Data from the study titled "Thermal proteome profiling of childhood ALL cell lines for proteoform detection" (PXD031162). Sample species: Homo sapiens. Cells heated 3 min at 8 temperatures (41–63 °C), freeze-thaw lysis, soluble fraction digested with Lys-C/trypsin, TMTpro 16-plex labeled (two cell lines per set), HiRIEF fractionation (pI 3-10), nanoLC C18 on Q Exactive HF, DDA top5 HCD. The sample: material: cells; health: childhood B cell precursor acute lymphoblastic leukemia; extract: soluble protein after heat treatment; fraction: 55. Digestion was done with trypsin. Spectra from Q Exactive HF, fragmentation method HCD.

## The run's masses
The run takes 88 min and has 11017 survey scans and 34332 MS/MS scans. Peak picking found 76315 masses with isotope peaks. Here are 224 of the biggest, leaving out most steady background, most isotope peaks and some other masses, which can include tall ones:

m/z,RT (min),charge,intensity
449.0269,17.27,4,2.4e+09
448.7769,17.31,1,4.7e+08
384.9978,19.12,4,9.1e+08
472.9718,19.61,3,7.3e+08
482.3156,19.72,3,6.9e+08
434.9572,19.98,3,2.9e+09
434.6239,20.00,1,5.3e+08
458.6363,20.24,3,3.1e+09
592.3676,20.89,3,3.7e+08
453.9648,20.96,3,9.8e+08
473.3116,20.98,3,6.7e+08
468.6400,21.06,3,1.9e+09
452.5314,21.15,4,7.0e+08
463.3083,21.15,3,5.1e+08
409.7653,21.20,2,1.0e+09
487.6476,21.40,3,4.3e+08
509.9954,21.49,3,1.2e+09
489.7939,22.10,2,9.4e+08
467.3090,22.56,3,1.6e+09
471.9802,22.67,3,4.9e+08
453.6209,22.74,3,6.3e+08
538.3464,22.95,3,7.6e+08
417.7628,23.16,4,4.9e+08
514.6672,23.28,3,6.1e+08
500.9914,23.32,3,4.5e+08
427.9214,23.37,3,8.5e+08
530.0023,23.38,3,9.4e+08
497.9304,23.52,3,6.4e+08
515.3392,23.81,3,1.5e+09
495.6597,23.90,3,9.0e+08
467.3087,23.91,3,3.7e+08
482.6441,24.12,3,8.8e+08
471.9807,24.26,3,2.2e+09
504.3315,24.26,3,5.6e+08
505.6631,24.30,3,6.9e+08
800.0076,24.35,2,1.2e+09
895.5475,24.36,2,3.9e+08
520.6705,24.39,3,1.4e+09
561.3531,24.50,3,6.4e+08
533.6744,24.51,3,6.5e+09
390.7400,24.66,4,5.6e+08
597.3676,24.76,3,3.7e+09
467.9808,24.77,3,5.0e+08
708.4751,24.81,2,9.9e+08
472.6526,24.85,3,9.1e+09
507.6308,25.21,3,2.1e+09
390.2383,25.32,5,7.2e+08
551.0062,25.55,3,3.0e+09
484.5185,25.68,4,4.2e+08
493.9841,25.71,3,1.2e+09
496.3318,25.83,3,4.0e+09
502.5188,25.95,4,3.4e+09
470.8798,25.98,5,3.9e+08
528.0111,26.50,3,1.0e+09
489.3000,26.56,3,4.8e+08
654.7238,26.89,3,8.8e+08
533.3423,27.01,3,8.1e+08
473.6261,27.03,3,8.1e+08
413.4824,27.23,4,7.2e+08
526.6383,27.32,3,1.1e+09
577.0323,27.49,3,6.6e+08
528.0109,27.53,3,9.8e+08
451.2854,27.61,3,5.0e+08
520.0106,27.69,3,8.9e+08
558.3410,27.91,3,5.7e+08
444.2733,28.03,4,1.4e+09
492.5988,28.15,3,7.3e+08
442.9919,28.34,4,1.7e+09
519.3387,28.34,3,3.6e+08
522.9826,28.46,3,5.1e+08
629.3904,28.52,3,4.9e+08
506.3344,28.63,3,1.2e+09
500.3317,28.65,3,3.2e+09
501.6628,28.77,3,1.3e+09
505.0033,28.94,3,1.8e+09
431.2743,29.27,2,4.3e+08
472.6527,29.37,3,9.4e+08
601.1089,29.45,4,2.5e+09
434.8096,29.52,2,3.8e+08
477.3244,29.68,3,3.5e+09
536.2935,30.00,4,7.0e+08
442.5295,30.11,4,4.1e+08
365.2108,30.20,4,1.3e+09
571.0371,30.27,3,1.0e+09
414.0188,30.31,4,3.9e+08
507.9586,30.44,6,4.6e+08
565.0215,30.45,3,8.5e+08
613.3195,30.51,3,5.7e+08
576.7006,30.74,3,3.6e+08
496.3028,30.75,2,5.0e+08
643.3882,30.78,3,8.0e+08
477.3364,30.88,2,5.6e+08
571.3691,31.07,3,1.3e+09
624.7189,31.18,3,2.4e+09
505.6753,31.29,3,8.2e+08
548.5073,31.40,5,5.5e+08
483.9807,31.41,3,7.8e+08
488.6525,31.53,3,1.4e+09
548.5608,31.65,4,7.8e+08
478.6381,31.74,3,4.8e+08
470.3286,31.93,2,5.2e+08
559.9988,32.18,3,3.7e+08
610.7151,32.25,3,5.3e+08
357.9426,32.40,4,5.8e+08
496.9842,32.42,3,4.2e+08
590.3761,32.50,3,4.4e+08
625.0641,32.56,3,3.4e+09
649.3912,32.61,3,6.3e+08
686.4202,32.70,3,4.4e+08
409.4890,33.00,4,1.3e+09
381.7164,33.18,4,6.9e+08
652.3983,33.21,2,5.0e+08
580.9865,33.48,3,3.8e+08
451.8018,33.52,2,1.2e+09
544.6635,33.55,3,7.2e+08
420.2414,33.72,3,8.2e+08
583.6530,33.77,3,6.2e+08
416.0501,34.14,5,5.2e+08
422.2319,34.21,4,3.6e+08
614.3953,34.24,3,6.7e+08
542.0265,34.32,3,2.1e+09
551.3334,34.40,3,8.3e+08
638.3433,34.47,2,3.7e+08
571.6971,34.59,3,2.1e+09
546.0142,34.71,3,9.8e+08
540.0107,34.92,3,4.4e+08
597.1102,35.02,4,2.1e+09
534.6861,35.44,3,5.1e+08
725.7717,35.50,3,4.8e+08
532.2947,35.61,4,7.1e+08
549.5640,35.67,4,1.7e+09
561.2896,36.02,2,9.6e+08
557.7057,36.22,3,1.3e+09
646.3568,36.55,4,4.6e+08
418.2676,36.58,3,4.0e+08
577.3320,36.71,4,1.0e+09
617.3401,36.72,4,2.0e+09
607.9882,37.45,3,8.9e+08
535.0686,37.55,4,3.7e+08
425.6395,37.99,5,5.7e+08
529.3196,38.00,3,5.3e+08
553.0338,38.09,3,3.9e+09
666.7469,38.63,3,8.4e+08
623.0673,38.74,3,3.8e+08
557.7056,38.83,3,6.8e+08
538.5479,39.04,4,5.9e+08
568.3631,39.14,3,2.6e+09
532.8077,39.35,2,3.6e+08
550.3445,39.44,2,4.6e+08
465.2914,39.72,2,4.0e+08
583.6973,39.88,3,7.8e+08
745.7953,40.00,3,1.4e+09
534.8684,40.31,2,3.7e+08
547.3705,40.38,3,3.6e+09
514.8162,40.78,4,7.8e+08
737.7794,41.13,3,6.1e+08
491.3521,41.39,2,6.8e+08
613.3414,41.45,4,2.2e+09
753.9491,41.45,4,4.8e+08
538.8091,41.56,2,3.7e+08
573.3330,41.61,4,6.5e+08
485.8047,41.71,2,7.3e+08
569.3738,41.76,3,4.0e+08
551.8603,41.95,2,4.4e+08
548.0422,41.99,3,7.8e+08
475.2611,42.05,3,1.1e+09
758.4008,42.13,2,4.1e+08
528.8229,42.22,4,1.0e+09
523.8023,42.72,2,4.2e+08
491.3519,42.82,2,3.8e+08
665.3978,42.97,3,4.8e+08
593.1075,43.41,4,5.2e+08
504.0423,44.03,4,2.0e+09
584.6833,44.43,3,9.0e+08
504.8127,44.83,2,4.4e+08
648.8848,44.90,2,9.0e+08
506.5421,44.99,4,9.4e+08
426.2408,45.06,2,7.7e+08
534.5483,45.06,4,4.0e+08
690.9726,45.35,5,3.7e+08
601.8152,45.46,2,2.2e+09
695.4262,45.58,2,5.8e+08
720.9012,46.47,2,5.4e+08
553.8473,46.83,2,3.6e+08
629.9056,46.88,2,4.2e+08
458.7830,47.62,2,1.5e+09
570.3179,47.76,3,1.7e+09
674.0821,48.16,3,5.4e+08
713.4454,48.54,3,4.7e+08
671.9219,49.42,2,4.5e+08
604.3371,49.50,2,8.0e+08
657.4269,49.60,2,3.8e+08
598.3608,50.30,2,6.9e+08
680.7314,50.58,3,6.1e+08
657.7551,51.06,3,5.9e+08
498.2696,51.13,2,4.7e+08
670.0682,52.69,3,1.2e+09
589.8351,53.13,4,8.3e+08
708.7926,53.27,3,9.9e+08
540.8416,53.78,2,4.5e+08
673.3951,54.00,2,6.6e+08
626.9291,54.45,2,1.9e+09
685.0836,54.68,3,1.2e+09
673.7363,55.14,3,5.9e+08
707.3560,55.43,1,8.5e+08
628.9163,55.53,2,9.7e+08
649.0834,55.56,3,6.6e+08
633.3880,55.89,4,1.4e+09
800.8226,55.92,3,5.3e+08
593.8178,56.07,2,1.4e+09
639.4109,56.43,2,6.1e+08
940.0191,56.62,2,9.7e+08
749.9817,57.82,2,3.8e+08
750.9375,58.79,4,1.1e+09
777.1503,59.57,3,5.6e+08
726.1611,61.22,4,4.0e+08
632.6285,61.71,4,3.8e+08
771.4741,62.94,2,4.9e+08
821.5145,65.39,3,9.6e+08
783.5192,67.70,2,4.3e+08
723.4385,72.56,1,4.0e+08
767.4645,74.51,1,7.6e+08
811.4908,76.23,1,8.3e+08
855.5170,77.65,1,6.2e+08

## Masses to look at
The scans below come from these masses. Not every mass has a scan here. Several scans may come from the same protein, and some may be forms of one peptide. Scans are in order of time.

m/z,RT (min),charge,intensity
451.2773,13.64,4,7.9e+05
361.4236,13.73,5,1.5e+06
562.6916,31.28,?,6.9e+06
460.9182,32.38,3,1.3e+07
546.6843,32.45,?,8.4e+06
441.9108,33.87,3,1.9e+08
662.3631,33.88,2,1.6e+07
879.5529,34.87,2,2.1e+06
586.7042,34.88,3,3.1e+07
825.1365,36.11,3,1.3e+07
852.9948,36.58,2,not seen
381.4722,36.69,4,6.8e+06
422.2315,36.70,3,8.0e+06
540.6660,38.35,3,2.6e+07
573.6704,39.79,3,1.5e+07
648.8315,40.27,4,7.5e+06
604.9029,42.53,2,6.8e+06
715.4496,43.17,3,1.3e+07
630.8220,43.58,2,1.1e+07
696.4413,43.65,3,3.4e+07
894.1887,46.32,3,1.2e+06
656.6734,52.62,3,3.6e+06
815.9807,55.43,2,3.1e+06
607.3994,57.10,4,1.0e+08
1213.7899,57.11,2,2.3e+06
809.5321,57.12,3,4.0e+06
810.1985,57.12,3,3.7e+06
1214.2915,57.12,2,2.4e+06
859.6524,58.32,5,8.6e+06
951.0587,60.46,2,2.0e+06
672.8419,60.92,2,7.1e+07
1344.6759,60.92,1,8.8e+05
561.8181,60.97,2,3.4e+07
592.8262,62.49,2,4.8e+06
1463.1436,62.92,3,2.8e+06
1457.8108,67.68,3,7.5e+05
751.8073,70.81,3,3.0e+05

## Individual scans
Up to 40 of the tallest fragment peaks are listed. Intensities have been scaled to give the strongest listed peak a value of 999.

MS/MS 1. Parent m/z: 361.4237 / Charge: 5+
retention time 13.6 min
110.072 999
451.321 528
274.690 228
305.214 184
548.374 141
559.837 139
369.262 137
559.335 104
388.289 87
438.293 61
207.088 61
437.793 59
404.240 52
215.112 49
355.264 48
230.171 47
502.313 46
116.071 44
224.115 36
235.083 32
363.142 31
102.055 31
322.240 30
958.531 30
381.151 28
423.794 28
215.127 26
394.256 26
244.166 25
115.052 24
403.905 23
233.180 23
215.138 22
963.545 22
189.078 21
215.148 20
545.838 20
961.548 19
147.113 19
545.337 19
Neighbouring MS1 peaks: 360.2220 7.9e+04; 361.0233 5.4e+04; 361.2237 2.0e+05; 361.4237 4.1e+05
Annotation: {"110.072": "imm(H)", "451.321": "y1", "274.690": "y2^2+", "305.214": "intact tag", "548.374": "y2", "559.837": "b4^2+ M+1", "369.262": "b1^2+", "559.335": "b4^2+", "438.293": "b2^2+ M+1", "437.793": "b2^2+", "502.313": "b3^2+", "363.142": "internal-HEN-H2O", "102.055": "imm(E)", "381.151": "internal-HEN"}
Peptide call: [+304.2071]-K[+304.2071]HENHPK[+304.2071] as its M+1 isotope [very high]

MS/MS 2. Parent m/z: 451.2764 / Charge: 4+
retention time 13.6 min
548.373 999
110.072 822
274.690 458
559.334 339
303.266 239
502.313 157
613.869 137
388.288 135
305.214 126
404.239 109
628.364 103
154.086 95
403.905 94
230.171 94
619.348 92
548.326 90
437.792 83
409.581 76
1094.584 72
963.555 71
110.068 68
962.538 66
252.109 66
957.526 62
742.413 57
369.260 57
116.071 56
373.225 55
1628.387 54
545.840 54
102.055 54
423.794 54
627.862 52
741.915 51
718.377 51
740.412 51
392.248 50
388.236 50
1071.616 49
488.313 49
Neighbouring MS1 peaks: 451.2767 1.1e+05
Annotation: {"548.373": "y2", "110.072": "imm(H)", "274.690": "y2^2+", "559.334": "b4^2+", "502.313": "b3^2+", "305.214": "intact tag", "619.348": "b5-NH3^2+", "437.792": "b2^2+", "252.109": "internal-NH", "369.260": "b1^2+", "373.225": "b4^3+", "102.055": "imm(E)", "627.862": "b5^2+"}
Peptide call: [+304.2071]-K[+304.2071]HENHPK[+304.2071] [high]

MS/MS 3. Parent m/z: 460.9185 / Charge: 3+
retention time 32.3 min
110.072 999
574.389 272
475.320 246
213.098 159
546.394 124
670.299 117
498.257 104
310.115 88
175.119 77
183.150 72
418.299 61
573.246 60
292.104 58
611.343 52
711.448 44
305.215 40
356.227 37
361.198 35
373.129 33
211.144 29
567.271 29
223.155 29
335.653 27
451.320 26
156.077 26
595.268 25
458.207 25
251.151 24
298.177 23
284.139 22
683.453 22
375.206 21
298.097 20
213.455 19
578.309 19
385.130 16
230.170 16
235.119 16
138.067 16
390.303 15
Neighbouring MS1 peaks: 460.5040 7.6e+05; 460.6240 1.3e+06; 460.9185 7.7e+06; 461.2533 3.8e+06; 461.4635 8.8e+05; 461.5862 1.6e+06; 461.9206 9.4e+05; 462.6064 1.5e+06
Annotation: {"110.072": "imm(H)", "574.389": "b3", "475.320": "b2", "213.098": "y2", "546.394": "a3", "670.299": "y6", "183.150": "internal-PL-CO", "418.299": "b1", "573.246": "y5", "711.448": "b4", "305.215": "intact tag", "356.227": "b4^2+", "373.129": "y3", "211.144": "internal-PL", "335.653": "y6^2+", "595.268": "internal-PLSC[+57.0215]H", "458.207": "internal-PLSC[+57.0215]", "298.177": "internal-PLS", "683.453": "a4", "298.097": "internal-C[+57.0215]H", "385.130": "internal-SC[+57.0215]H", "235.119": "internal-HP", "390.303": "a1"}
Peptide call: [+304.2071]-LGVHPLSC[+57.0215]HG [very high]

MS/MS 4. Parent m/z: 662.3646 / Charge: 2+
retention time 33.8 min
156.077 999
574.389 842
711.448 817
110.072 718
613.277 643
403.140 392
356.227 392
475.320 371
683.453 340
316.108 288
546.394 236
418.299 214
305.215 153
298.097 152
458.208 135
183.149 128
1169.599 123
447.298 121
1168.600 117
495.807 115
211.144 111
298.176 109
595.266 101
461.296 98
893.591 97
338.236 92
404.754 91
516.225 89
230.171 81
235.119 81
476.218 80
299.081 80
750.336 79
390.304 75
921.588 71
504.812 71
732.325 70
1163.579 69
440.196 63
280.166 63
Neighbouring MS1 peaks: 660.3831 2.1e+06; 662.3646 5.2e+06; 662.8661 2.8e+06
Compared with scan 3, this peptide measures about 57.02 Da lighter. The peaks in common include scan 3's b1, b2, b3, b4 and b4^2+. Moved by the same mass: scan 3's y2 to 156.077 (y1 here), y3 to 316.108 (y2 here), y5 to 516.225 (y4 here), y6 to 613.277 (y5 here).
Annotation: {"156.077": "y1", "574.389": "b3", "711.448": "b4", "110.072": "imm(H)", "613.277": "y5", "403.140": "y3", "356.227": "b4^2+", "475.320": "b2", "683.453": "a4", "316.108": "y2", "546.394": "a3", "418.299": "b1", "305.215": "intact tag", "298.097": "y2-H2O", "458.208": "internal-PLSC[+57.0215]", "183.149": "internal-PL-CO", "495.807": "b7-H2O^2+", "211.144": "internal-PL", "298.176": "internal-PLS", "595.266": "y5-H2O", "461.296": "b6^2+", "893.591": "a6", "404.754": "b5^2+", "516.225": "y4", "235.119": "internal-HP", "750.336": "y6", "390.304": "a1", "921.588": "b6", "504.812": "b7^2+", "732.325": "y6-H2O", "280.166": "internal-PLS-H2O"}
Peptide call: [+304.2071]-LGVHPLSC[+57.0215]H [very high]

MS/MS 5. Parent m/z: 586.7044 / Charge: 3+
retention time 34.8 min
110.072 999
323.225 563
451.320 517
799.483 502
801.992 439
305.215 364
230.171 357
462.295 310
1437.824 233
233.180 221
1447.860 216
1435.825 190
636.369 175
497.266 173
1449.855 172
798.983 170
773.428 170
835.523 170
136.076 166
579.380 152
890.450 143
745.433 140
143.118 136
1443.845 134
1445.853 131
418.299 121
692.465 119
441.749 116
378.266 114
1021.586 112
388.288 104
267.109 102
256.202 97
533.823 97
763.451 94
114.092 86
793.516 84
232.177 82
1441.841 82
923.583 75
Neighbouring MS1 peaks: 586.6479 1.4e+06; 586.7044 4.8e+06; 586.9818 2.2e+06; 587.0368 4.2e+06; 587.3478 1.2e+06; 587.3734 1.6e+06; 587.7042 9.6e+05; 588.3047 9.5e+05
Annotation: {"451.320": "y1", "305.215": "intact tag", "462.295": "b3^2+", "835.523": "y4", "579.380": "y2", "692.465": "y3", "1021.586": "y6", "533.823": "b4^2+", "923.583": "b3"}
Peptide call: [+304.2071]-K[+304.2071]ADE[+14.0157]LQK[+304.2071] [high]

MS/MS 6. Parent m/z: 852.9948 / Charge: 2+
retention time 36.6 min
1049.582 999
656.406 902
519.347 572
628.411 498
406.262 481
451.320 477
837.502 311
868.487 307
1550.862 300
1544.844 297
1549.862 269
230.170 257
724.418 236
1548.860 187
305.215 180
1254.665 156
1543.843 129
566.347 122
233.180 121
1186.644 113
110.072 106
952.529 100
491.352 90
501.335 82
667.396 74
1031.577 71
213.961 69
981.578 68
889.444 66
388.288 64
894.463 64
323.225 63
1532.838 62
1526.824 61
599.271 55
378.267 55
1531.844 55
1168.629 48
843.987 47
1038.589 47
Annotation: {"1049.582": "y7", "656.406": "b3", "519.347": "b2", "628.411": "a3", "406.262": "b1", "451.320": "y1", "837.502": "y5", "868.487": "b5", "724.418": "y4", "305.215": "intact tag", "1254.665": "b9", "566.347": "y2", "1186.644": "y8", "110.072": "imm(H)", "952.529": "y6", "491.352": "a2", "501.335": "b2-H2O", "667.396": "y3", "1031.577": "y7-H2O", "981.578": "b6", "599.271": "internal-PDLGTD", "378.267": "a1", "1168.629": "y8-H2O", "843.987": "prec-H2O^2+", "1038.589": "b7"}
Peptide call: [+304.2071]-TLHPDLGTDK[+304.2071] [very high]

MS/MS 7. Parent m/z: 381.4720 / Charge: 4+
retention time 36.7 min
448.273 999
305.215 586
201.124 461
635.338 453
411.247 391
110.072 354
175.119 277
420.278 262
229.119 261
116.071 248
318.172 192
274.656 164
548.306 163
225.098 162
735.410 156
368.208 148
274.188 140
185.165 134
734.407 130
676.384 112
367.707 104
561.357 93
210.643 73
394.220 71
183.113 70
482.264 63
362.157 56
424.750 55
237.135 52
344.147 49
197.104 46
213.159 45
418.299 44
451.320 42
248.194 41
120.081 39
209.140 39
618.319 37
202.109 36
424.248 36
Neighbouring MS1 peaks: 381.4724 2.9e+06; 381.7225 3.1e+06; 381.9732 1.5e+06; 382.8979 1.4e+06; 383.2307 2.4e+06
Annotation: {"448.273": "b1", "305.215": "intact tag", "201.124": "internal-LD-CO", "635.338": "y5", "411.247": "y3", "110.072": "imm(H)", "175.119": "y1", "420.278": "a1", "229.119": "internal-LD", "318.172": "y5^2+", "274.656": "y4^2+", "548.306": "y4", "225.098": "internal-SH", "274.188": "y2", "185.165": "internal-LV-CO", "734.407": "y6", "676.384": "b3", "367.707": "y6^2+", "561.357": "b2", "394.220": "y3-NH3", "362.157": "internal-SHH", "237.135": "internal-HV", "344.147": "internal-SHH-H2O", "197.104": "internal-SH-CO", "213.159": "internal-LV", "209.140": "internal-HV-CO", "424.248": "y7^2+"}
Peptide call: [+304.2071]-E[+14.0157]LDLVSHHVR [high]

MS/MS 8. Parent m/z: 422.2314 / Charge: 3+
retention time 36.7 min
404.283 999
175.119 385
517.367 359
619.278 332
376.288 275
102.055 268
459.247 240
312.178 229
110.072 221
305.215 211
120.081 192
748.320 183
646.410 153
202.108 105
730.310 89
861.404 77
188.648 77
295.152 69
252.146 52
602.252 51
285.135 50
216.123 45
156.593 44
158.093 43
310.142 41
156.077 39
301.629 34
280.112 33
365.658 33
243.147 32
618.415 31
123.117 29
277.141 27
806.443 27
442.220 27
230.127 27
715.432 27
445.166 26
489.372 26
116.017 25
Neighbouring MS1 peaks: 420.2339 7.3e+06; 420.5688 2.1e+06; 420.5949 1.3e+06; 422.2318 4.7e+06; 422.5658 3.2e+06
Annotation: {"404.283": "b1", "175.119": "y1", "517.367": "b2", "619.278": "y4", "376.288": "a1", "102.055": "imm(E)", "459.247": "y3", "312.178": "y2", "110.072": "imm(H)", "305.215": "intact tag", "120.081": "imm(F)", "748.320": "y5", "646.410": "b3", "730.310": "y5-H2O", "861.404": "y6", "295.152": "y2-NH3", "602.252": "y4-NH3", "285.135": "internal-FH", "156.593": "y2^2+", "158.093": "y1-NH3", "310.142": "y4^2+", "301.629": "y4-NH3^2+", "365.658": "y5-H2O^2+", "618.415": "a3", "806.443": "b4", "442.220": "y3-NH3", "230.127": "y3^2+", "445.166": "internal-C[+57.0215]FH", "489.372": "a2"}
Peptide call: [+304.2071]-VLEC[+57.0215]FHR [very high]

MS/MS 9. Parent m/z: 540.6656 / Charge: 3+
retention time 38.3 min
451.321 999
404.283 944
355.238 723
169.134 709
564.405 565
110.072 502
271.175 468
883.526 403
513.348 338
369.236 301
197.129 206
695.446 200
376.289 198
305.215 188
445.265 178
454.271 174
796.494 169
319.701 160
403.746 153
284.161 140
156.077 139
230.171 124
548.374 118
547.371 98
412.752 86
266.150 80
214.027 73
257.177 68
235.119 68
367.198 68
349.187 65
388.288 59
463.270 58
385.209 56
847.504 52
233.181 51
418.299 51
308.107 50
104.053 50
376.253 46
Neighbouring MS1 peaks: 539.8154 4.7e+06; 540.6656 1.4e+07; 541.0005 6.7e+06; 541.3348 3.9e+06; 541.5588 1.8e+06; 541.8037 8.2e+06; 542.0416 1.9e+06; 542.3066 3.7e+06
Annotation: {"451.321": "y1", "404.283": "b1", "169.134": "internal-PV-CO", "564.405": "y2", "110.072": "imm(H)", "271.175": "b2^2+", "883.526": "y5", "513.348": "a2", "369.236": "b4^2+", "197.129": "internal-PV", "695.446": "y3", "376.289": "a1", "305.215": "intact tag", "454.271": "b6-H2O^2+", "796.494": "y4", "319.701": "b3^2+", "403.746": "b5-H2O^2+", "284.161": "internal-PVS", "412.752": "b5^2+", "266.150": "internal-PVS-H2O", "235.119": "internal-HP", "463.270": "b6^2+", "385.209": "internal-PVST", "104.053": "imm(M)"}
Peptide call: [+304.2071]-VHPVSTMIK[+304.2071] [very high]

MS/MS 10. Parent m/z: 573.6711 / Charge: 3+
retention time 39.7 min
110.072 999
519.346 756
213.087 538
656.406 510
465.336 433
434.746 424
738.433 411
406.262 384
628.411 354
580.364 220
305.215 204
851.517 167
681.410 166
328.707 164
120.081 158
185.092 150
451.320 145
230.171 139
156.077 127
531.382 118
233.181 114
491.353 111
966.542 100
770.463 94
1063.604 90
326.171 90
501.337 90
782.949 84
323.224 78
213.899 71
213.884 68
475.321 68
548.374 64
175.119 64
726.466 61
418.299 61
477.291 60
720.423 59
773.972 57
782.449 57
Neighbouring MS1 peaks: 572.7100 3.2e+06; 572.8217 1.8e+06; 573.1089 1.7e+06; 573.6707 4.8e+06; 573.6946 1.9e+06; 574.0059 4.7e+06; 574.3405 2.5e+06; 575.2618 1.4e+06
Annotation: none made
Peptide call: unknown

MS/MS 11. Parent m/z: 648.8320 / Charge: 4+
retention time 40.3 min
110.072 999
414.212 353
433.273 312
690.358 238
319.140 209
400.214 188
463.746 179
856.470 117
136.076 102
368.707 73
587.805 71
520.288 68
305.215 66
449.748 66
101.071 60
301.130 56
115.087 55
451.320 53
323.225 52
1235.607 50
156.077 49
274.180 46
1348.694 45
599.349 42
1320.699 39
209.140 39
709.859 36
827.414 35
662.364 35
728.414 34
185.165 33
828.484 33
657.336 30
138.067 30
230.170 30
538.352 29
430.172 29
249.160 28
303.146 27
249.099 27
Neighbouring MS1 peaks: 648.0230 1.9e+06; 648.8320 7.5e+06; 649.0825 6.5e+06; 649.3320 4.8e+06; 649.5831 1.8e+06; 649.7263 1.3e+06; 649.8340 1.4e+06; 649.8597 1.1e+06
Annotation: {"110.072": "imm(H)", "414.212": "b4^2+", "433.273": "b1", "690.358": "b3", "319.140": "y2", "463.746": "b5^2+", "136.076": "imm(Y)", "587.805": "y9^2+", "520.288": "b6^2+", "305.215": "intact tag", "101.071": "imm(Q)", "301.130": "y2-H2O", "709.859": "b9^2+", "827.414": "b4", "662.364": "a3", "657.336": "y5", "430.172": "y3-NH3"}
Peptide call: [+304.2071]-QPC[+57.0215]HVIYTDYRPTPLQHY [high]

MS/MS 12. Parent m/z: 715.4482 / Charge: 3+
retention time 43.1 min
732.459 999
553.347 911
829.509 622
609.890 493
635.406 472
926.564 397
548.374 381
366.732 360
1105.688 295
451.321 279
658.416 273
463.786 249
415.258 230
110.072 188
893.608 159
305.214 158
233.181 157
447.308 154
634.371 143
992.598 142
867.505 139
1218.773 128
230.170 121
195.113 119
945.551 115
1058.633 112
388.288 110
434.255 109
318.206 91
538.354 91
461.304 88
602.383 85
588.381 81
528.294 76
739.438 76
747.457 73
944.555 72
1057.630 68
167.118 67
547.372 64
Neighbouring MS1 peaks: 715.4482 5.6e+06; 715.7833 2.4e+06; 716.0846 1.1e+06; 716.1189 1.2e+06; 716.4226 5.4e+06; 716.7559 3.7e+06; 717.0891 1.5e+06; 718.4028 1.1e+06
Annotation: {"732.459": "y4", "553.347": "b5^2+", "829.509": "y5", "609.890": "b6^2+", "635.406": "y3", "926.564": "y6", "366.732": "y4^2+", "1105.688": "b5", "451.321": "y1", "658.416": "b7^2+", "463.786": "y6^2+", "415.258": "y5^2+", "893.608": "b3", "305.214": "intact tag", "447.308": "b3^2+", "1218.773": "b6", "195.113": "internal-PP", "318.206": "y3^2+", "538.354": "y2", "461.304": "b2", "167.118": "internal-PP-CO"}
Peptide call: [+304.2071]-GVK[+304.2071]PDLPPPPSK[+304.2071] [very high]

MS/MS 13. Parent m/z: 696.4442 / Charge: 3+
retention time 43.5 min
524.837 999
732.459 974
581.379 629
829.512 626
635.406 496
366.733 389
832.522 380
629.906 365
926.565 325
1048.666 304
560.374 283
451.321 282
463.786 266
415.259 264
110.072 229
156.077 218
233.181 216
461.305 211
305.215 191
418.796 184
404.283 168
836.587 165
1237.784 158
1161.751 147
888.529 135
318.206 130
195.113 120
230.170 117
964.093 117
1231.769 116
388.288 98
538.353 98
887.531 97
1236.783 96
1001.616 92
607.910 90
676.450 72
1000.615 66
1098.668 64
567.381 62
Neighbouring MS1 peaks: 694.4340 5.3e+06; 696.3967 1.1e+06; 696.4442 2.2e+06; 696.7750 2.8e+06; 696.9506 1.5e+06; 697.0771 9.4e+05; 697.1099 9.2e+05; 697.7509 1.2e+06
Against scan 12, this peptide measures about 57.01 Da lighter. Shared peaks include that scan's y3, y3^2+, y4, y4^2+, y5, y5^2+, y6 and y6^2+. Moved by the same mass, divided by the ion's charge: that scan's b2 to 404.283 (b1 here), b3 to 836.587 (b2 here), b3^2+ to 418.796 (b2^2+ here), b5 to 1048.666 (b4 here), b5^2+ to 524.837 (b4^2+ here).
Annotation: {"524.837": "b4^2+", "732.459": "y4", "581.379": "b5^2+", "829.512": "y5", "635.406": "y3", "366.733": "y4^2+", "629.906": "b6^2+", "926.565": "y6", "1048.666": "b4", "451.321": "y1", "463.786": "y6^2+", "415.259": "y5^2+", "305.215": "intact tag", "418.796": "b2^2+", "404.283": "b1", "836.587": "b2", "1161.751": "b5", "318.206": "y3^2+", "195.113": "internal-PP", "538.353": "y2"}
Peptide call: [+304.2071]-VK[+304.2071]PDLPPPPSK[+304.2071] [very high]

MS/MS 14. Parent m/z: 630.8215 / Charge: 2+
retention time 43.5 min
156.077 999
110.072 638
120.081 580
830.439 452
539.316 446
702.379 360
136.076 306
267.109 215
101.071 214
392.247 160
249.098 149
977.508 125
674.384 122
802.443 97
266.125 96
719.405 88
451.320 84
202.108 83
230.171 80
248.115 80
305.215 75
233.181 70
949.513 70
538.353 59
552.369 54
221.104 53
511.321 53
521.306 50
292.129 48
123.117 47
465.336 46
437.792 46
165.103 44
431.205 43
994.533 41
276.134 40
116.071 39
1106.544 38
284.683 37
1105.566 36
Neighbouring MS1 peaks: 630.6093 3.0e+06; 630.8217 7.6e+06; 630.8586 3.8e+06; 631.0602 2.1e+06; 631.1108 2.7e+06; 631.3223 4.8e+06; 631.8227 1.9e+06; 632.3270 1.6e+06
Annotation: {"156.077": "y1", "110.072": "imm(H)", "120.081": "imm(F)", "830.439": "b4", "539.316": "b2", "702.379": "b3", "136.076": "imm(Y)", "267.109": "y2-NH3", "101.071": "imm(Q)", "392.247": "b1", "977.508": "b5", "674.384": "a3", "802.443": "a4", "266.125": "y2-H2O", "305.215": "intact tag", "949.513": "a5", "511.321": "a2", "521.306": "b2-H2O", "292.129": "internal-YQ", "431.205": "y3", "276.134": "internal-QF", "1105.566": "b6"}
Peptide call: [+304.2071]-SFYQFQH [very high]

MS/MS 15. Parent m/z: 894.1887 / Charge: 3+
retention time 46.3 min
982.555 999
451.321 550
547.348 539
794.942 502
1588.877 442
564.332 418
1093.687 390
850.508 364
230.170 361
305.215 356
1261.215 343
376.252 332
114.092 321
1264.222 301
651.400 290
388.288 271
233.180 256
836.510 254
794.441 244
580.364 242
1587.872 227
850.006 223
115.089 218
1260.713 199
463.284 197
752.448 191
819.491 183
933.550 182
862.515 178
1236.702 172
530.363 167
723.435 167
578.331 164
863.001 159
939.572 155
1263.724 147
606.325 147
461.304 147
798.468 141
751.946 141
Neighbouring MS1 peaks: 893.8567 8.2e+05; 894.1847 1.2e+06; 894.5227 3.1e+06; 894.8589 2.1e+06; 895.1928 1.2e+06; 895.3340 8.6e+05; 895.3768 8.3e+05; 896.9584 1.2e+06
Annotation: {"982.555": "y6", "451.321": "y1", "547.348": "b5^2+", "564.332": "b3", "1093.687": "b5", "850.508": "b12^2+ M+1", "305.215": "intact tag", "376.252": "b1", "651.400": "y3", "794.441": "y13^2+", "580.364": "y2", "1587.872": "y13", "850.006": "b12^2+", "463.284": "b2", "752.448": "b10^2+ M+1", "530.363": "internal-PK[+304.2071]", "723.435": "b9^2+", "798.468": "y4", "751.946": "b10^2+"}
Peptide call: [+304.2071]-ASTPK[+304.2071]PPGTGPVPSFAEK[+304.2071] [very high]

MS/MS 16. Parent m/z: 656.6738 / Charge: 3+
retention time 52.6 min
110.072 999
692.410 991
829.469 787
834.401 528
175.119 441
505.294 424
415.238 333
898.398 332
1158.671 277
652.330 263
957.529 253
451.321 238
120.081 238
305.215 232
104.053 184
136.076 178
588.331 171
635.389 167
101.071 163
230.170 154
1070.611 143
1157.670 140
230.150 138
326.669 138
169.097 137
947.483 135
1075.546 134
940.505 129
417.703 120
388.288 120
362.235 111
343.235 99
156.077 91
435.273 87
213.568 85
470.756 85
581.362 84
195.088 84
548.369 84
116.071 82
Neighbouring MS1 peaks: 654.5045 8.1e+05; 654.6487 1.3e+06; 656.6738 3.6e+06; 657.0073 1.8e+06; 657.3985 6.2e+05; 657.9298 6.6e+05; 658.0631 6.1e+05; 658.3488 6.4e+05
Annotation: {"110.072": "imm(H)", "692.410": "y6", "829.469": "y7", "834.401": "b5-CH4SO", "175.119": "y1", "505.294": "b2", "415.238": "y7^2+", "898.398": "b5", "652.330": "b3", "957.529": "y8", "120.081": "imm(F)", "305.215": "intact tag", "104.053": "imm(M)", "588.331": "b3-CH4SO", "635.389": "y5", "101.071": "imm(Q)", "1070.611": "y9", "947.483": "b6-CH4SO", "1075.546": "b7-CH4SO", "940.505": "y8-NH3", "362.235": "b1", "435.273": "y3", "470.756": "y8-NH3^2+", "195.088": "internal-HG"}
Peptide call: [+304.2071]-GE[+14.0157]M[+15.9949]MDLQHGSLFLR [high]

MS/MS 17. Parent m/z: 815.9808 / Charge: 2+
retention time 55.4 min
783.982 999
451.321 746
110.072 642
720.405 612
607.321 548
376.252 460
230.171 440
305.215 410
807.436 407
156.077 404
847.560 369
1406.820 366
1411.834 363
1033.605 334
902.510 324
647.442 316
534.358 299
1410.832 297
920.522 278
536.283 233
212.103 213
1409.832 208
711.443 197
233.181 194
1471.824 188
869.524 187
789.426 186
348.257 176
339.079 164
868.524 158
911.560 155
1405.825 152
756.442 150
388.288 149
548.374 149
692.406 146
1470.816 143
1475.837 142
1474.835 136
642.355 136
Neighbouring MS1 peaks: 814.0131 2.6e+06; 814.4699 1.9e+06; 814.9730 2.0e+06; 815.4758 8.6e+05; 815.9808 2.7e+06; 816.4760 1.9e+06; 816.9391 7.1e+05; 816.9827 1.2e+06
Annotation: {"783.982": "prec-CH4SO^2+", "451.321": "y1", "720.405": "b4", "607.321": "b3", "376.252": "b1", "305.215": "intact tag", "807.436": "b5", "847.560": "y5-CH4SO", "1033.605": "b7", "902.510": "b6-H2O", "647.442": "y3-CH4SO", "534.358": "y2-CH4SO", "920.522": "b6", "536.283": "b2", "711.443": "y3", "789.426": "b5-H2O", "348.257": "a1", "911.560": "y5", "692.406": "a4"}
Peptide call: [+304.2071]-AC[+57.0215]AISILM[+15.9949]K[+304.2071] [very high]

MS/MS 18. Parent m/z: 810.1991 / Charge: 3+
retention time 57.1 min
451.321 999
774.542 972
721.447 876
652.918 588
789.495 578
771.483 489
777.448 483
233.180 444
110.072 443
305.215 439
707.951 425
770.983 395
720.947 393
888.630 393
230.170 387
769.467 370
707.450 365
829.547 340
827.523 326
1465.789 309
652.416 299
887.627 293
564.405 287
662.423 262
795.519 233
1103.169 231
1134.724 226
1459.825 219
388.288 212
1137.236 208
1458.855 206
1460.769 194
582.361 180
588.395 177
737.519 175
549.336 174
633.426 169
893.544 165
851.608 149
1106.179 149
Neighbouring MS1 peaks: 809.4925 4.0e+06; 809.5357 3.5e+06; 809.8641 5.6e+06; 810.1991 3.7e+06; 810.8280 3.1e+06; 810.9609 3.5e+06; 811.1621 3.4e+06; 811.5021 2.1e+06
Annotation: {"451.321": "y1", "774.542": "y4", "721.447": "b7^2+ M+1", "652.918": "b6^2+ M+1", "110.072": "imm(H)", "305.215": "intact tag", "720.947": "b7^2+", "888.630": "y5 M+1", "652.416": "b6^2+", "887.627": "y5", "564.405": "y2", "737.519": "b1"}
Peptide call: [+304.2071]-K[+304.2071]LPQVEHVLPLLK[+304.2071] as its M+2 isotope [moderate]; or [+304.2071]-K[+304.2071]LPQ[+0.9840]VEHVLPLLK[+304.2071] as its M+1 isotope [very low]
The extra dalton could be deamidation or an isotope peak.

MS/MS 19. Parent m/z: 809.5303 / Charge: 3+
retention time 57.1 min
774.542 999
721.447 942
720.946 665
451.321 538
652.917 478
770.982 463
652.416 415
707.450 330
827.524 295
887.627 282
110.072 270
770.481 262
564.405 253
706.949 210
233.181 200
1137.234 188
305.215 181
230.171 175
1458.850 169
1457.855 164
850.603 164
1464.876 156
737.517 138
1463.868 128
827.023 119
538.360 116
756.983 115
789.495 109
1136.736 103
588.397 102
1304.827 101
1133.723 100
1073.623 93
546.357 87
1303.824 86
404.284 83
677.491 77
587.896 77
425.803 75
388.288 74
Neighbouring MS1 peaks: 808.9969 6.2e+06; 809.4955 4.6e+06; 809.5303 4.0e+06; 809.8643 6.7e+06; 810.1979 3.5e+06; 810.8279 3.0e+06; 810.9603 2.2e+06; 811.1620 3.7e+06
Annotation: {"774.542": "y4", "721.447": "b7^2+ M+1", "720.946": "b7^2+", "451.321": "y1", "652.917": "b6^2+ M+1", "770.982": "b8^2+ M+1", "652.416": "b6^2+", "887.627": "y5", "110.072": "imm(H)", "770.481": "b8^2+", "564.405": "y2", "305.215": "intact tag", "850.603": "b2", "737.517": "b1", "827.023": "b9^2+", "538.360": "b4^2+", "588.397": "b5^2+ M+1", "1304.827": "b6 M+1", "1303.824": "b6", "677.491": "y3", "587.896": "b5^2+", "425.803": "b2^2+"}
Peptide call: [+304.2071]-K[+304.2071]LPQVEHVLPLLK[+304.2071] [very high]

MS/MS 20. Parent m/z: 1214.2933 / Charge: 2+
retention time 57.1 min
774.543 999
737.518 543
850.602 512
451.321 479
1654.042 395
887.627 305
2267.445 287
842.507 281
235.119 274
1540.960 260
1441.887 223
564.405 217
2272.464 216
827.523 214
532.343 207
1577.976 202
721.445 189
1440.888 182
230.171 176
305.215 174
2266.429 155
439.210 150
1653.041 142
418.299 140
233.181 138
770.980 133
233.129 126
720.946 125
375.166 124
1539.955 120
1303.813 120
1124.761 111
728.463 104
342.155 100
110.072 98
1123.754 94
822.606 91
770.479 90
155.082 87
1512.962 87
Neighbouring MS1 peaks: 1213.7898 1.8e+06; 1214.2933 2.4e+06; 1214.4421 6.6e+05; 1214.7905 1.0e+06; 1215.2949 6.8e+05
Annotation: {"774.543": "y4", "737.518": "b1", "850.602": "b2", "451.321": "y1", "1654.042": "b9 M+1", "887.627": "y5", "1540.960": "b8 M+1", "1441.887": "b7 M+1", "564.405": "y2", "721.445": "b7^2+ M+1", "1440.888": "b7", "305.215": "intact tag", "1653.041": "b9", "770.980": "b8^2+ M+1", "720.946": "b7^2+", "1539.955": "b8", "1124.761": "y7 M+1", "110.072": "imm(H)", "1123.754": "y7", "822.606": "a2", "770.479": "b8^2+"}
Peptide call: [+304.2071]-K[+304.2071]LPQVEHVLPLLK[+304.2071] as its M+1 isotope [very high]

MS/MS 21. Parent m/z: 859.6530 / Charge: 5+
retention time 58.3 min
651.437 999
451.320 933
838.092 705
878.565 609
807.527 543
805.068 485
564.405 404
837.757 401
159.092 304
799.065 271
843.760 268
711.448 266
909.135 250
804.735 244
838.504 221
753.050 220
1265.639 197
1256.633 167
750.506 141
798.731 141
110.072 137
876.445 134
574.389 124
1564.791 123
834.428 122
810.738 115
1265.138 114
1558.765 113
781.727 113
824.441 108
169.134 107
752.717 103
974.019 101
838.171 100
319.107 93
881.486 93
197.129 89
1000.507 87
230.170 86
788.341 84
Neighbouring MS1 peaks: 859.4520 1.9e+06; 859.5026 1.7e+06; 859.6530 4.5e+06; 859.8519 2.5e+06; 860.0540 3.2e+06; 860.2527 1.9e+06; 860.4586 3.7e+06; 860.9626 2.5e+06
Annotation: {"651.437": "y3", "451.320": "y1", "878.565": "y6", "807.527": "y5", "564.405": "y2", "159.092": "imm(W)", "843.760": "b21^3+", "711.448": "b4", "909.135": "b23^3+", "753.050": "b18^3+ M+1", "1265.639": "b21^2+ M+1", "750.506": "y4", "110.072": "imm(H)", "574.389": "b3", "810.738": "b20^3+", "1265.138": "b21^2+", "781.727": "b19^3+", "824.441": "b12^2+", "169.134": "internal-VP-CO", "752.717": "b18^3+", "974.019": "b15^2+", "319.107": "internal-GM[+15.9949]N", "197.129": "internal-VP"}
Peptide call: [+304.2071]-LGVHPLSC[+57.0215]HGWVLGEHGDSSVPVWSGM[+15.9949]NVAGVSLK[+304.2071] as its M+1 isotope [high]

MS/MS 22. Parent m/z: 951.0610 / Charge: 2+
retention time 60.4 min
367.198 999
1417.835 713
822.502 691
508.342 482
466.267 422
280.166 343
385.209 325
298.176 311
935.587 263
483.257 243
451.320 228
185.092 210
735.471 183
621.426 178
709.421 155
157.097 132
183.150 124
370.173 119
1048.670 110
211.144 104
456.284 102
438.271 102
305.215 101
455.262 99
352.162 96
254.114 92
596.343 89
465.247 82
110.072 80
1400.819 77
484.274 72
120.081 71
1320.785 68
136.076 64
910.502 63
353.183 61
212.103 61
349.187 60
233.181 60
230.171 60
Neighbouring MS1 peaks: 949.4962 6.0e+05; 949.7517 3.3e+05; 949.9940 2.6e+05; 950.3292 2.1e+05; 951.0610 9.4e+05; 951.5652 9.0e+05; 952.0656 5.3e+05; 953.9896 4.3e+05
Annotation: {"367.198": "b4-H2O", "1417.835": "y12", "822.502": "y5", "508.342": "y2", "466.267": "b5-H2O", "280.166": "b3-H2O", "385.209": "b4", "298.176": "b3", "935.587": "y6", "483.257": "internal-PGGSAL", "451.320": "y1", "185.092": "b2", "735.471": "y4", "621.426": "y3", "709.421": "y12^2+", "157.097": "a2", "183.150": "internal-PI-CO", "370.173": "internal-PGGSA", "1048.670": "y7", "211.144": "internal-PI", "456.284": "a5", "305.215": "intact tag", "1400.819": "y12-NH3", "484.274": "b5", "1320.785": "y11", "212.103": "internal-PGG"}
Peptide call: SPISVPGGSALISNLGK[+304.2071] [very high]

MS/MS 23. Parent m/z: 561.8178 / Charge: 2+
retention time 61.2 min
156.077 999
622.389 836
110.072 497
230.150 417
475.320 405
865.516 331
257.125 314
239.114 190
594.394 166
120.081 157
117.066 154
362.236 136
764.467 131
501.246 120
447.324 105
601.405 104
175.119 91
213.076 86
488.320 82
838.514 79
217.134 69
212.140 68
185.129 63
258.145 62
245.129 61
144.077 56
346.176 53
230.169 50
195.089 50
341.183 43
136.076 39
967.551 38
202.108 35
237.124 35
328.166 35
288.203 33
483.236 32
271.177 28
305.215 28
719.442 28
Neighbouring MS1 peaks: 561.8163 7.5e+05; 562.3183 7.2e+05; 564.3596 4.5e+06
Annotation: {"156.077": "y1", "622.389": "b3", "110.072": "imm(H)", "475.320": "b2", "257.125": "y2", "239.114": "y2-H2O", "594.394": "a3", "120.081": "imm(F)", "362.236": "b1", "501.246": "y4", "447.324": "a2", "217.134": "internal-FP-CO", "245.129": "internal-FP", "346.176": "internal-PFT", "967.551": "b6", "328.166": "internal-PFT-H2O", "483.236": "y4-H2O", "305.215": "intact tag", "719.442": "b4"}
Peptide call: [+304.2071]-GLFPFTH [very high]

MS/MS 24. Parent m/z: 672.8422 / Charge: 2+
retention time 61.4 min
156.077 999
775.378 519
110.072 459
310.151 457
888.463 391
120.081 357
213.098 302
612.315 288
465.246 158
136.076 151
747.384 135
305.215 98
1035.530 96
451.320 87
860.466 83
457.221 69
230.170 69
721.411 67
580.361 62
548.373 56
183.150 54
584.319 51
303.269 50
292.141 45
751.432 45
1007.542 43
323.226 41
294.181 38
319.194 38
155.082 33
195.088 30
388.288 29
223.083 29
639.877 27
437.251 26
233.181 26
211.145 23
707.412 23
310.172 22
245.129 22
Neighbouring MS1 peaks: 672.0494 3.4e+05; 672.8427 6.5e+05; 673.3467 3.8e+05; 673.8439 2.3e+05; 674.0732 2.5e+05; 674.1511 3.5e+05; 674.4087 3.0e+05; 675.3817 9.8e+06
Annotation: {"156.077": "y1", "775.378": "b3", "110.072": "imm(H)", "310.151": "y3", "888.463": "b4", "120.081": "imm(F)", "213.098": "y2", "612.315": "b2", "465.246": "b1", "136.076": "imm(Y)", "747.384": "a3", "305.215": "intact tag", "1035.530": "b5", "860.466": "a4", "457.221": "y4", "584.319": "a2", "292.141": "y3-H2O", "1007.542": "a5", "155.082": "internal-PG", "195.088": "y2-H2O", "437.251": "a1", "245.129": "internal-FP"}
Peptide call: [+304.2071]-C[+57.0215]FYLFPGH [very high]

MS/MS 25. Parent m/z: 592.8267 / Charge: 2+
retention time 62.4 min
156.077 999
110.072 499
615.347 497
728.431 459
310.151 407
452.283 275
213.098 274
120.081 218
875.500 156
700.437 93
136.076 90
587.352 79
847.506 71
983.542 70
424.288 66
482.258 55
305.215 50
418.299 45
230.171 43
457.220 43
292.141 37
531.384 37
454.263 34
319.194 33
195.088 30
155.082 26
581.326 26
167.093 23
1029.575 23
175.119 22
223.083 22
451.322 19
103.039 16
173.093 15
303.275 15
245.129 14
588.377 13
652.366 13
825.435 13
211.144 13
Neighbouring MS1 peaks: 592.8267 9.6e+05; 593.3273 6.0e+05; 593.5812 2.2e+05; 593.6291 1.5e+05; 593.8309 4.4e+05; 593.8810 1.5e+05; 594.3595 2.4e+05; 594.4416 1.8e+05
Compared with scan 24, the neutral mass is about 160.03 Da lighter. The peaks in common include scan 24's y1, y2, y3 and y4. Moved by the same mass: that scan's b2 to 452.283 (b1 here), b3 to 615.347 (b2 here), b4 to 728.431 (b3 here), b5 to 875.500 (b4 here).
Annotation: {"156.077": "y1", "110.072": "imm(H)", "615.347": "b2", "728.431": "b3", "310.151": "y3", "452.283": "b1", "213.098": "y2", "120.081": "imm(F)", "875.500": "b4", "700.437": "a3", "136.076": "imm(Y)", "587.352": "a2", "847.506": "a4", "424.288": "a1", "305.215": "intact tag", "457.220": "y4", "292.141": "y3-H2O", "195.088": "y2-H2O", "155.082": "internal-PG", "1029.575": "b6", "245.129": "internal-FP"}
Peptide call: [+304.2071]-FYLFPGH [very high]

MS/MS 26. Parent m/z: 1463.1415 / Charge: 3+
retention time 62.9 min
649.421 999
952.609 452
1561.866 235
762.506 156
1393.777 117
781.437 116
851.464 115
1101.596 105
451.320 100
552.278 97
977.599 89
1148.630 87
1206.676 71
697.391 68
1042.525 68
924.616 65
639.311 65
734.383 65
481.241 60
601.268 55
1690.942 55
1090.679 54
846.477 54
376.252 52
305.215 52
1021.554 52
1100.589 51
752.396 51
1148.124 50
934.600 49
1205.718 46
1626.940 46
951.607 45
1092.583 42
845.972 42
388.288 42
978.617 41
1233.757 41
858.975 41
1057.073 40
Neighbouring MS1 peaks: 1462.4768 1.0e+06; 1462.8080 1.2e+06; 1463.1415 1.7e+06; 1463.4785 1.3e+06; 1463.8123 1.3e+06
Annotation: {"649.421": "y3", "952.609": "b4", "1561.866": "b10", "762.506": "y4", "1393.777": "b8", "781.437": "b10^2+", "451.320": "y1", "977.599": "y6", "1148.630": "b19-H2O^2+ M+1", "1206.676": "b20^2+", "697.391": "b8^2+", "924.616": "a4", "481.241": "internal-PGPTGA", "601.268": "internal-PGM[+15.9949]ALD", "1690.942": "y13", "1090.679": "y7", "846.477": "y13^2+ M+1", "376.252": "b1", "305.215": "intact tag", "1021.554": "b16^2+", "1100.589": "b18^2+", "1148.124": "b19-H2O^2+", "934.600": "b4-H2O", "1205.718": "y8", "1626.940": "y13-CH4SO", "845.972": "y13^2+", "1233.757": "b7", "1057.073": "b17^2+"}
Peptide call: [+304.2071]-AGSK[+304.2071]PPSC[+57.0215]PAPGPTGAASIVPSVPGM[+15.9949]ALDLSQIPTK[+304.2071] as its M+2 isotope [high]; or [+304.2071]-AGSK[+304.2071]PPSC[+57.0215]PAPGPTGAASIVPSVP[+15.9949]GMALDLSQIPTK[+304.2071] as its M+2 isotope [very low]
Same sequence; the site is what is uncertain.

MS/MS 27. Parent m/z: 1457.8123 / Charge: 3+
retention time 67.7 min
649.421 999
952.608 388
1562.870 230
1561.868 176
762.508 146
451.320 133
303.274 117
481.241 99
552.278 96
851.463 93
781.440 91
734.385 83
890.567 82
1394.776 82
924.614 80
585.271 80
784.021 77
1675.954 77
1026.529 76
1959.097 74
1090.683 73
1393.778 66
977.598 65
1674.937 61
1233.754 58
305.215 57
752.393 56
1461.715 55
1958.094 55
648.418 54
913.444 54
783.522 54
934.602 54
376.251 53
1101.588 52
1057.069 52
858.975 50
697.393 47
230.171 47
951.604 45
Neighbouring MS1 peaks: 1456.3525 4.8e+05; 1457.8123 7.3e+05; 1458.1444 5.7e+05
Annotation: {"649.421": "y3", "952.608": "b4", "1562.870": "b10 M+1", "1561.868": "b10", "762.508": "y4", "451.320": "y1", "481.241": "internal-PGPTGA", "781.440": "b10^2+", "890.567": "y5", "1394.776": "b8 M+1", "924.614": "a4", "585.271": "internal-PGMALD", "1675.954": "y13 M+1", "1959.097": "y16 M+1", "1090.683": "y7", "1393.778": "b8", "977.598": "y6", "1674.937": "y13", "1233.754": "b7", "305.215": "intact tag", "1958.094": "y16", "934.602": "b4-H2O", "376.251": "b1", "1057.069": "b17^2+", "697.393": "b8^2+"}
Peptide call: [+304.2071]-AGSK[+304.2071]PPSC[+57.0215]PAPGPTGAASIVPSVPGMALDLSQIPTK[+304.2071] as its M+2 isotope [high]

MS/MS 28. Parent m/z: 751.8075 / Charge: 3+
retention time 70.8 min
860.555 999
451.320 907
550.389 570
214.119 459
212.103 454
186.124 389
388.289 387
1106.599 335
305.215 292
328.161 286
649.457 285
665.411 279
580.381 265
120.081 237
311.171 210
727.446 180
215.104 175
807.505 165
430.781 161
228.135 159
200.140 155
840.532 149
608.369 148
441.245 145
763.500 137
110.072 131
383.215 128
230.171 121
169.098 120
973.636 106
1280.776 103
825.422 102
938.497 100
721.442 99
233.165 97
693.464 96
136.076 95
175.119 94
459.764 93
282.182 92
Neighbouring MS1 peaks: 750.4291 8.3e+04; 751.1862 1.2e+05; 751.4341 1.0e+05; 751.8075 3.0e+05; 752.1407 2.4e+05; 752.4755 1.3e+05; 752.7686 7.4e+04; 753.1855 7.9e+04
Annotation: {"860.555": "y5", "451.320": "y1", "550.389": "y2", "214.119": "b2", "212.103": "internal-PN", "186.124": "a2", "305.215": "intact tag", "328.161": "b3", "649.457": "y3", "580.381": "internal-FK[+304.2071]", "120.081": "imm(F)", "311.171": "internal-PNV", "727.446": "internal-FK[+304.2071]F", "807.505": "internal-NIFK[+304.2071]", "430.781": "y5^2+", "228.135": "internal-NI", "200.140": "internal-NI-CO", "840.532": "internal-IFK[+304.2071]F", "441.245": "b4", "763.500": "y4", "973.636": "y6", "1280.776": "b8", "693.464": "internal-IFK[+304.2071]"}
Peptide call: NVNIFK[+304.2071]FIIPNVVK[+304.2071] [very high]

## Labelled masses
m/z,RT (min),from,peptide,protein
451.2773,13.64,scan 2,[+304.2071]-K[+304.2071]HENHPK[+304.2071],NUCB2
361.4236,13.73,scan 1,[+304.2071]-K[+304.2071]HENHPK[+304.2071] as its M+1 isotope,NUCB2
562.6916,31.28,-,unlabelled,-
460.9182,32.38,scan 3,[+304.2071]-LGVHPLSC[+57.0215]HG,LDHA
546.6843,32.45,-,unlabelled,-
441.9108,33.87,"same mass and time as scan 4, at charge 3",[+304.2071]-LGVHPLSC[+57.0215]H,LDHA
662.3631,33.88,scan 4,[+304.2071]-LGVHPLSC[+57.0215]H,LDHA
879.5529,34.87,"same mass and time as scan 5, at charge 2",[+304.2071]-K[+304.2071]ADE[+14.0157]LQK[+304.2071],NUCB2
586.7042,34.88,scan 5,[+304.2071]-K[+304.2071]ADE[+14.0157]LQK[+304.2071],NUCB2
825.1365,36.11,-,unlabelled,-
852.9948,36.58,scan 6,[+304.2071]-TLHPDLGTDK[+304.2071],LDHA
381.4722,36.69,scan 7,[+304.2071]-E[+14.0157]LDLVSHHVR,NUCB2
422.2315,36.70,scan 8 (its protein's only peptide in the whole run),[+304.2071]-VLEC[+57.0215]FHR,MAPKAPK3 (rests on one peptide)
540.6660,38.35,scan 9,[+304.2071]-VHPVSTMIK[+304.2071],LDHA
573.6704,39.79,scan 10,unlabelled,-
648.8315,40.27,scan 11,[+304.2071]-QPC[+57.0215]HVIYTDYRPTPLQHY,MTREX
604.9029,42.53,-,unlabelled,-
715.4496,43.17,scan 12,[+304.2071]-GVK[+304.2071]PDLPPPPSK[+304.2071],HCFC1
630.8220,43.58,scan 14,[+304.2071]-SFYQFQH,MTREX
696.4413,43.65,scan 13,[+304.2071]-VK[+304.2071]PDLPPPPSK[+304.2071],HCFC1
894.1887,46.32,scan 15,[+304.2071]-ASTPK[+304.2071]PPGTGPVPSFAEK[+304.2071],RECQL4
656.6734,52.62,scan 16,[+304.2071]-GE[+14.0157]M[+15.9949]MDLQHGSLFLR,LDHA
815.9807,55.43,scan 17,[+304.2071]-AC[+57.0215]AISILM[+15.9949]K[+304.2071],LDHA
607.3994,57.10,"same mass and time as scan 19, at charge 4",[+304.2071]-K[+304.2071]LPQVEHVLPLLK[+304.2071],MTREX
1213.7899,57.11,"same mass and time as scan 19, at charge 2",[+304.2071]-K[+304.2071]LPQVEHVLPLLK[+304.2071],MTREX
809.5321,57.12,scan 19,[+304.2071]-K[+304.2071]LPQVEHVLPLLK[+304.2071],MTREX
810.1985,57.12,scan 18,[+304.2071]-K[+304.2071]LPQVEHVLPLLK[+304.2071] as its M+2 isotope (uncertain),MTREX
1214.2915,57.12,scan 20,[+304.2071]-K[+304.2071]LPQVEHVLPLLK[+304.2071] as its M+1 isotope,MTREX
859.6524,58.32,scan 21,[+304.2071]-LGVHPLSC[+57.0215]HGWVLGEHGDSSVPVWSGM[+15.9949]NVAGVSLK[+304.2071] as its M+1 isotope,LDHA
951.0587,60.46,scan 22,SPISVPGGSALISNLGK[+304.2071],HCFC1
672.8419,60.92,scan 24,[+304.2071]-C[+57.0215]FYLFPGH,CASP1
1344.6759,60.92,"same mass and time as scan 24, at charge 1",[+304.2071]-C[+57.0215]FYLFPGH,CASP1
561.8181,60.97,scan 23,[+304.2071]-GLFPFTH,CRKL
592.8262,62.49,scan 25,[+304.2071]-FYLFPGH,CASP1
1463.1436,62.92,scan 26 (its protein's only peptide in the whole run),[+304.2071]-AGSK[+304.2071]PPSC[+57.0215]PAPGPTGAASIVPSVPGM[+15.9949]ALDLSQIPTK[+304.2071] as its M+2 isotope (site uncertain),OAS3 (rests on one peptide)
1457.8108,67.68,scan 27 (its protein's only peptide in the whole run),[+304.2071]-AGSK[+304.2071]PPSC[+57.0215]PAPGPTGAASIVPSVPGMALDLSQIPTK[+304.2071] as its M+2 isotope,OAS3 (rests on one peptide)
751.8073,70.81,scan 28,NVNIFK[+304.2071]FIIPNVVK[+304.2071],LDHA

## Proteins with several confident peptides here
- Scans 1, 2, 5 and 7: 3 peptides of Nucleobindin-2 (NUCB2, P80303). These scans cover residues 91-100, 213-219 and 364-370 of its 420 residues.
- Scans 3, 4, 6, 9, 16, 17, 21 and 28: 8 peptides of L-lactate dehydrogenase A chain (LDHA, P00338). These scans cover residues 34-42, 60-73, 113-126, 178-222 and 270-278 of its 332 residues.
- Scans 11, 14, 18, 19 and 20: 3 peptides of Exosome RNA helicase MTR4 (MTREX, P42285). These scans cover residues 302-319, 437-449 and 588-594 of its 1042 residues.
- Scans 12, 13 and 22: 3 peptides of Host cell factor 1 (HCFC1, P51610). These scans cover residues 666-682 and 1792-1803 of its 2035 residues.
- Scans 24 and 25: 2 peptides of Caspase-1 (CASP1, P29466). These scans cover residues 397-404 of its 404 residues.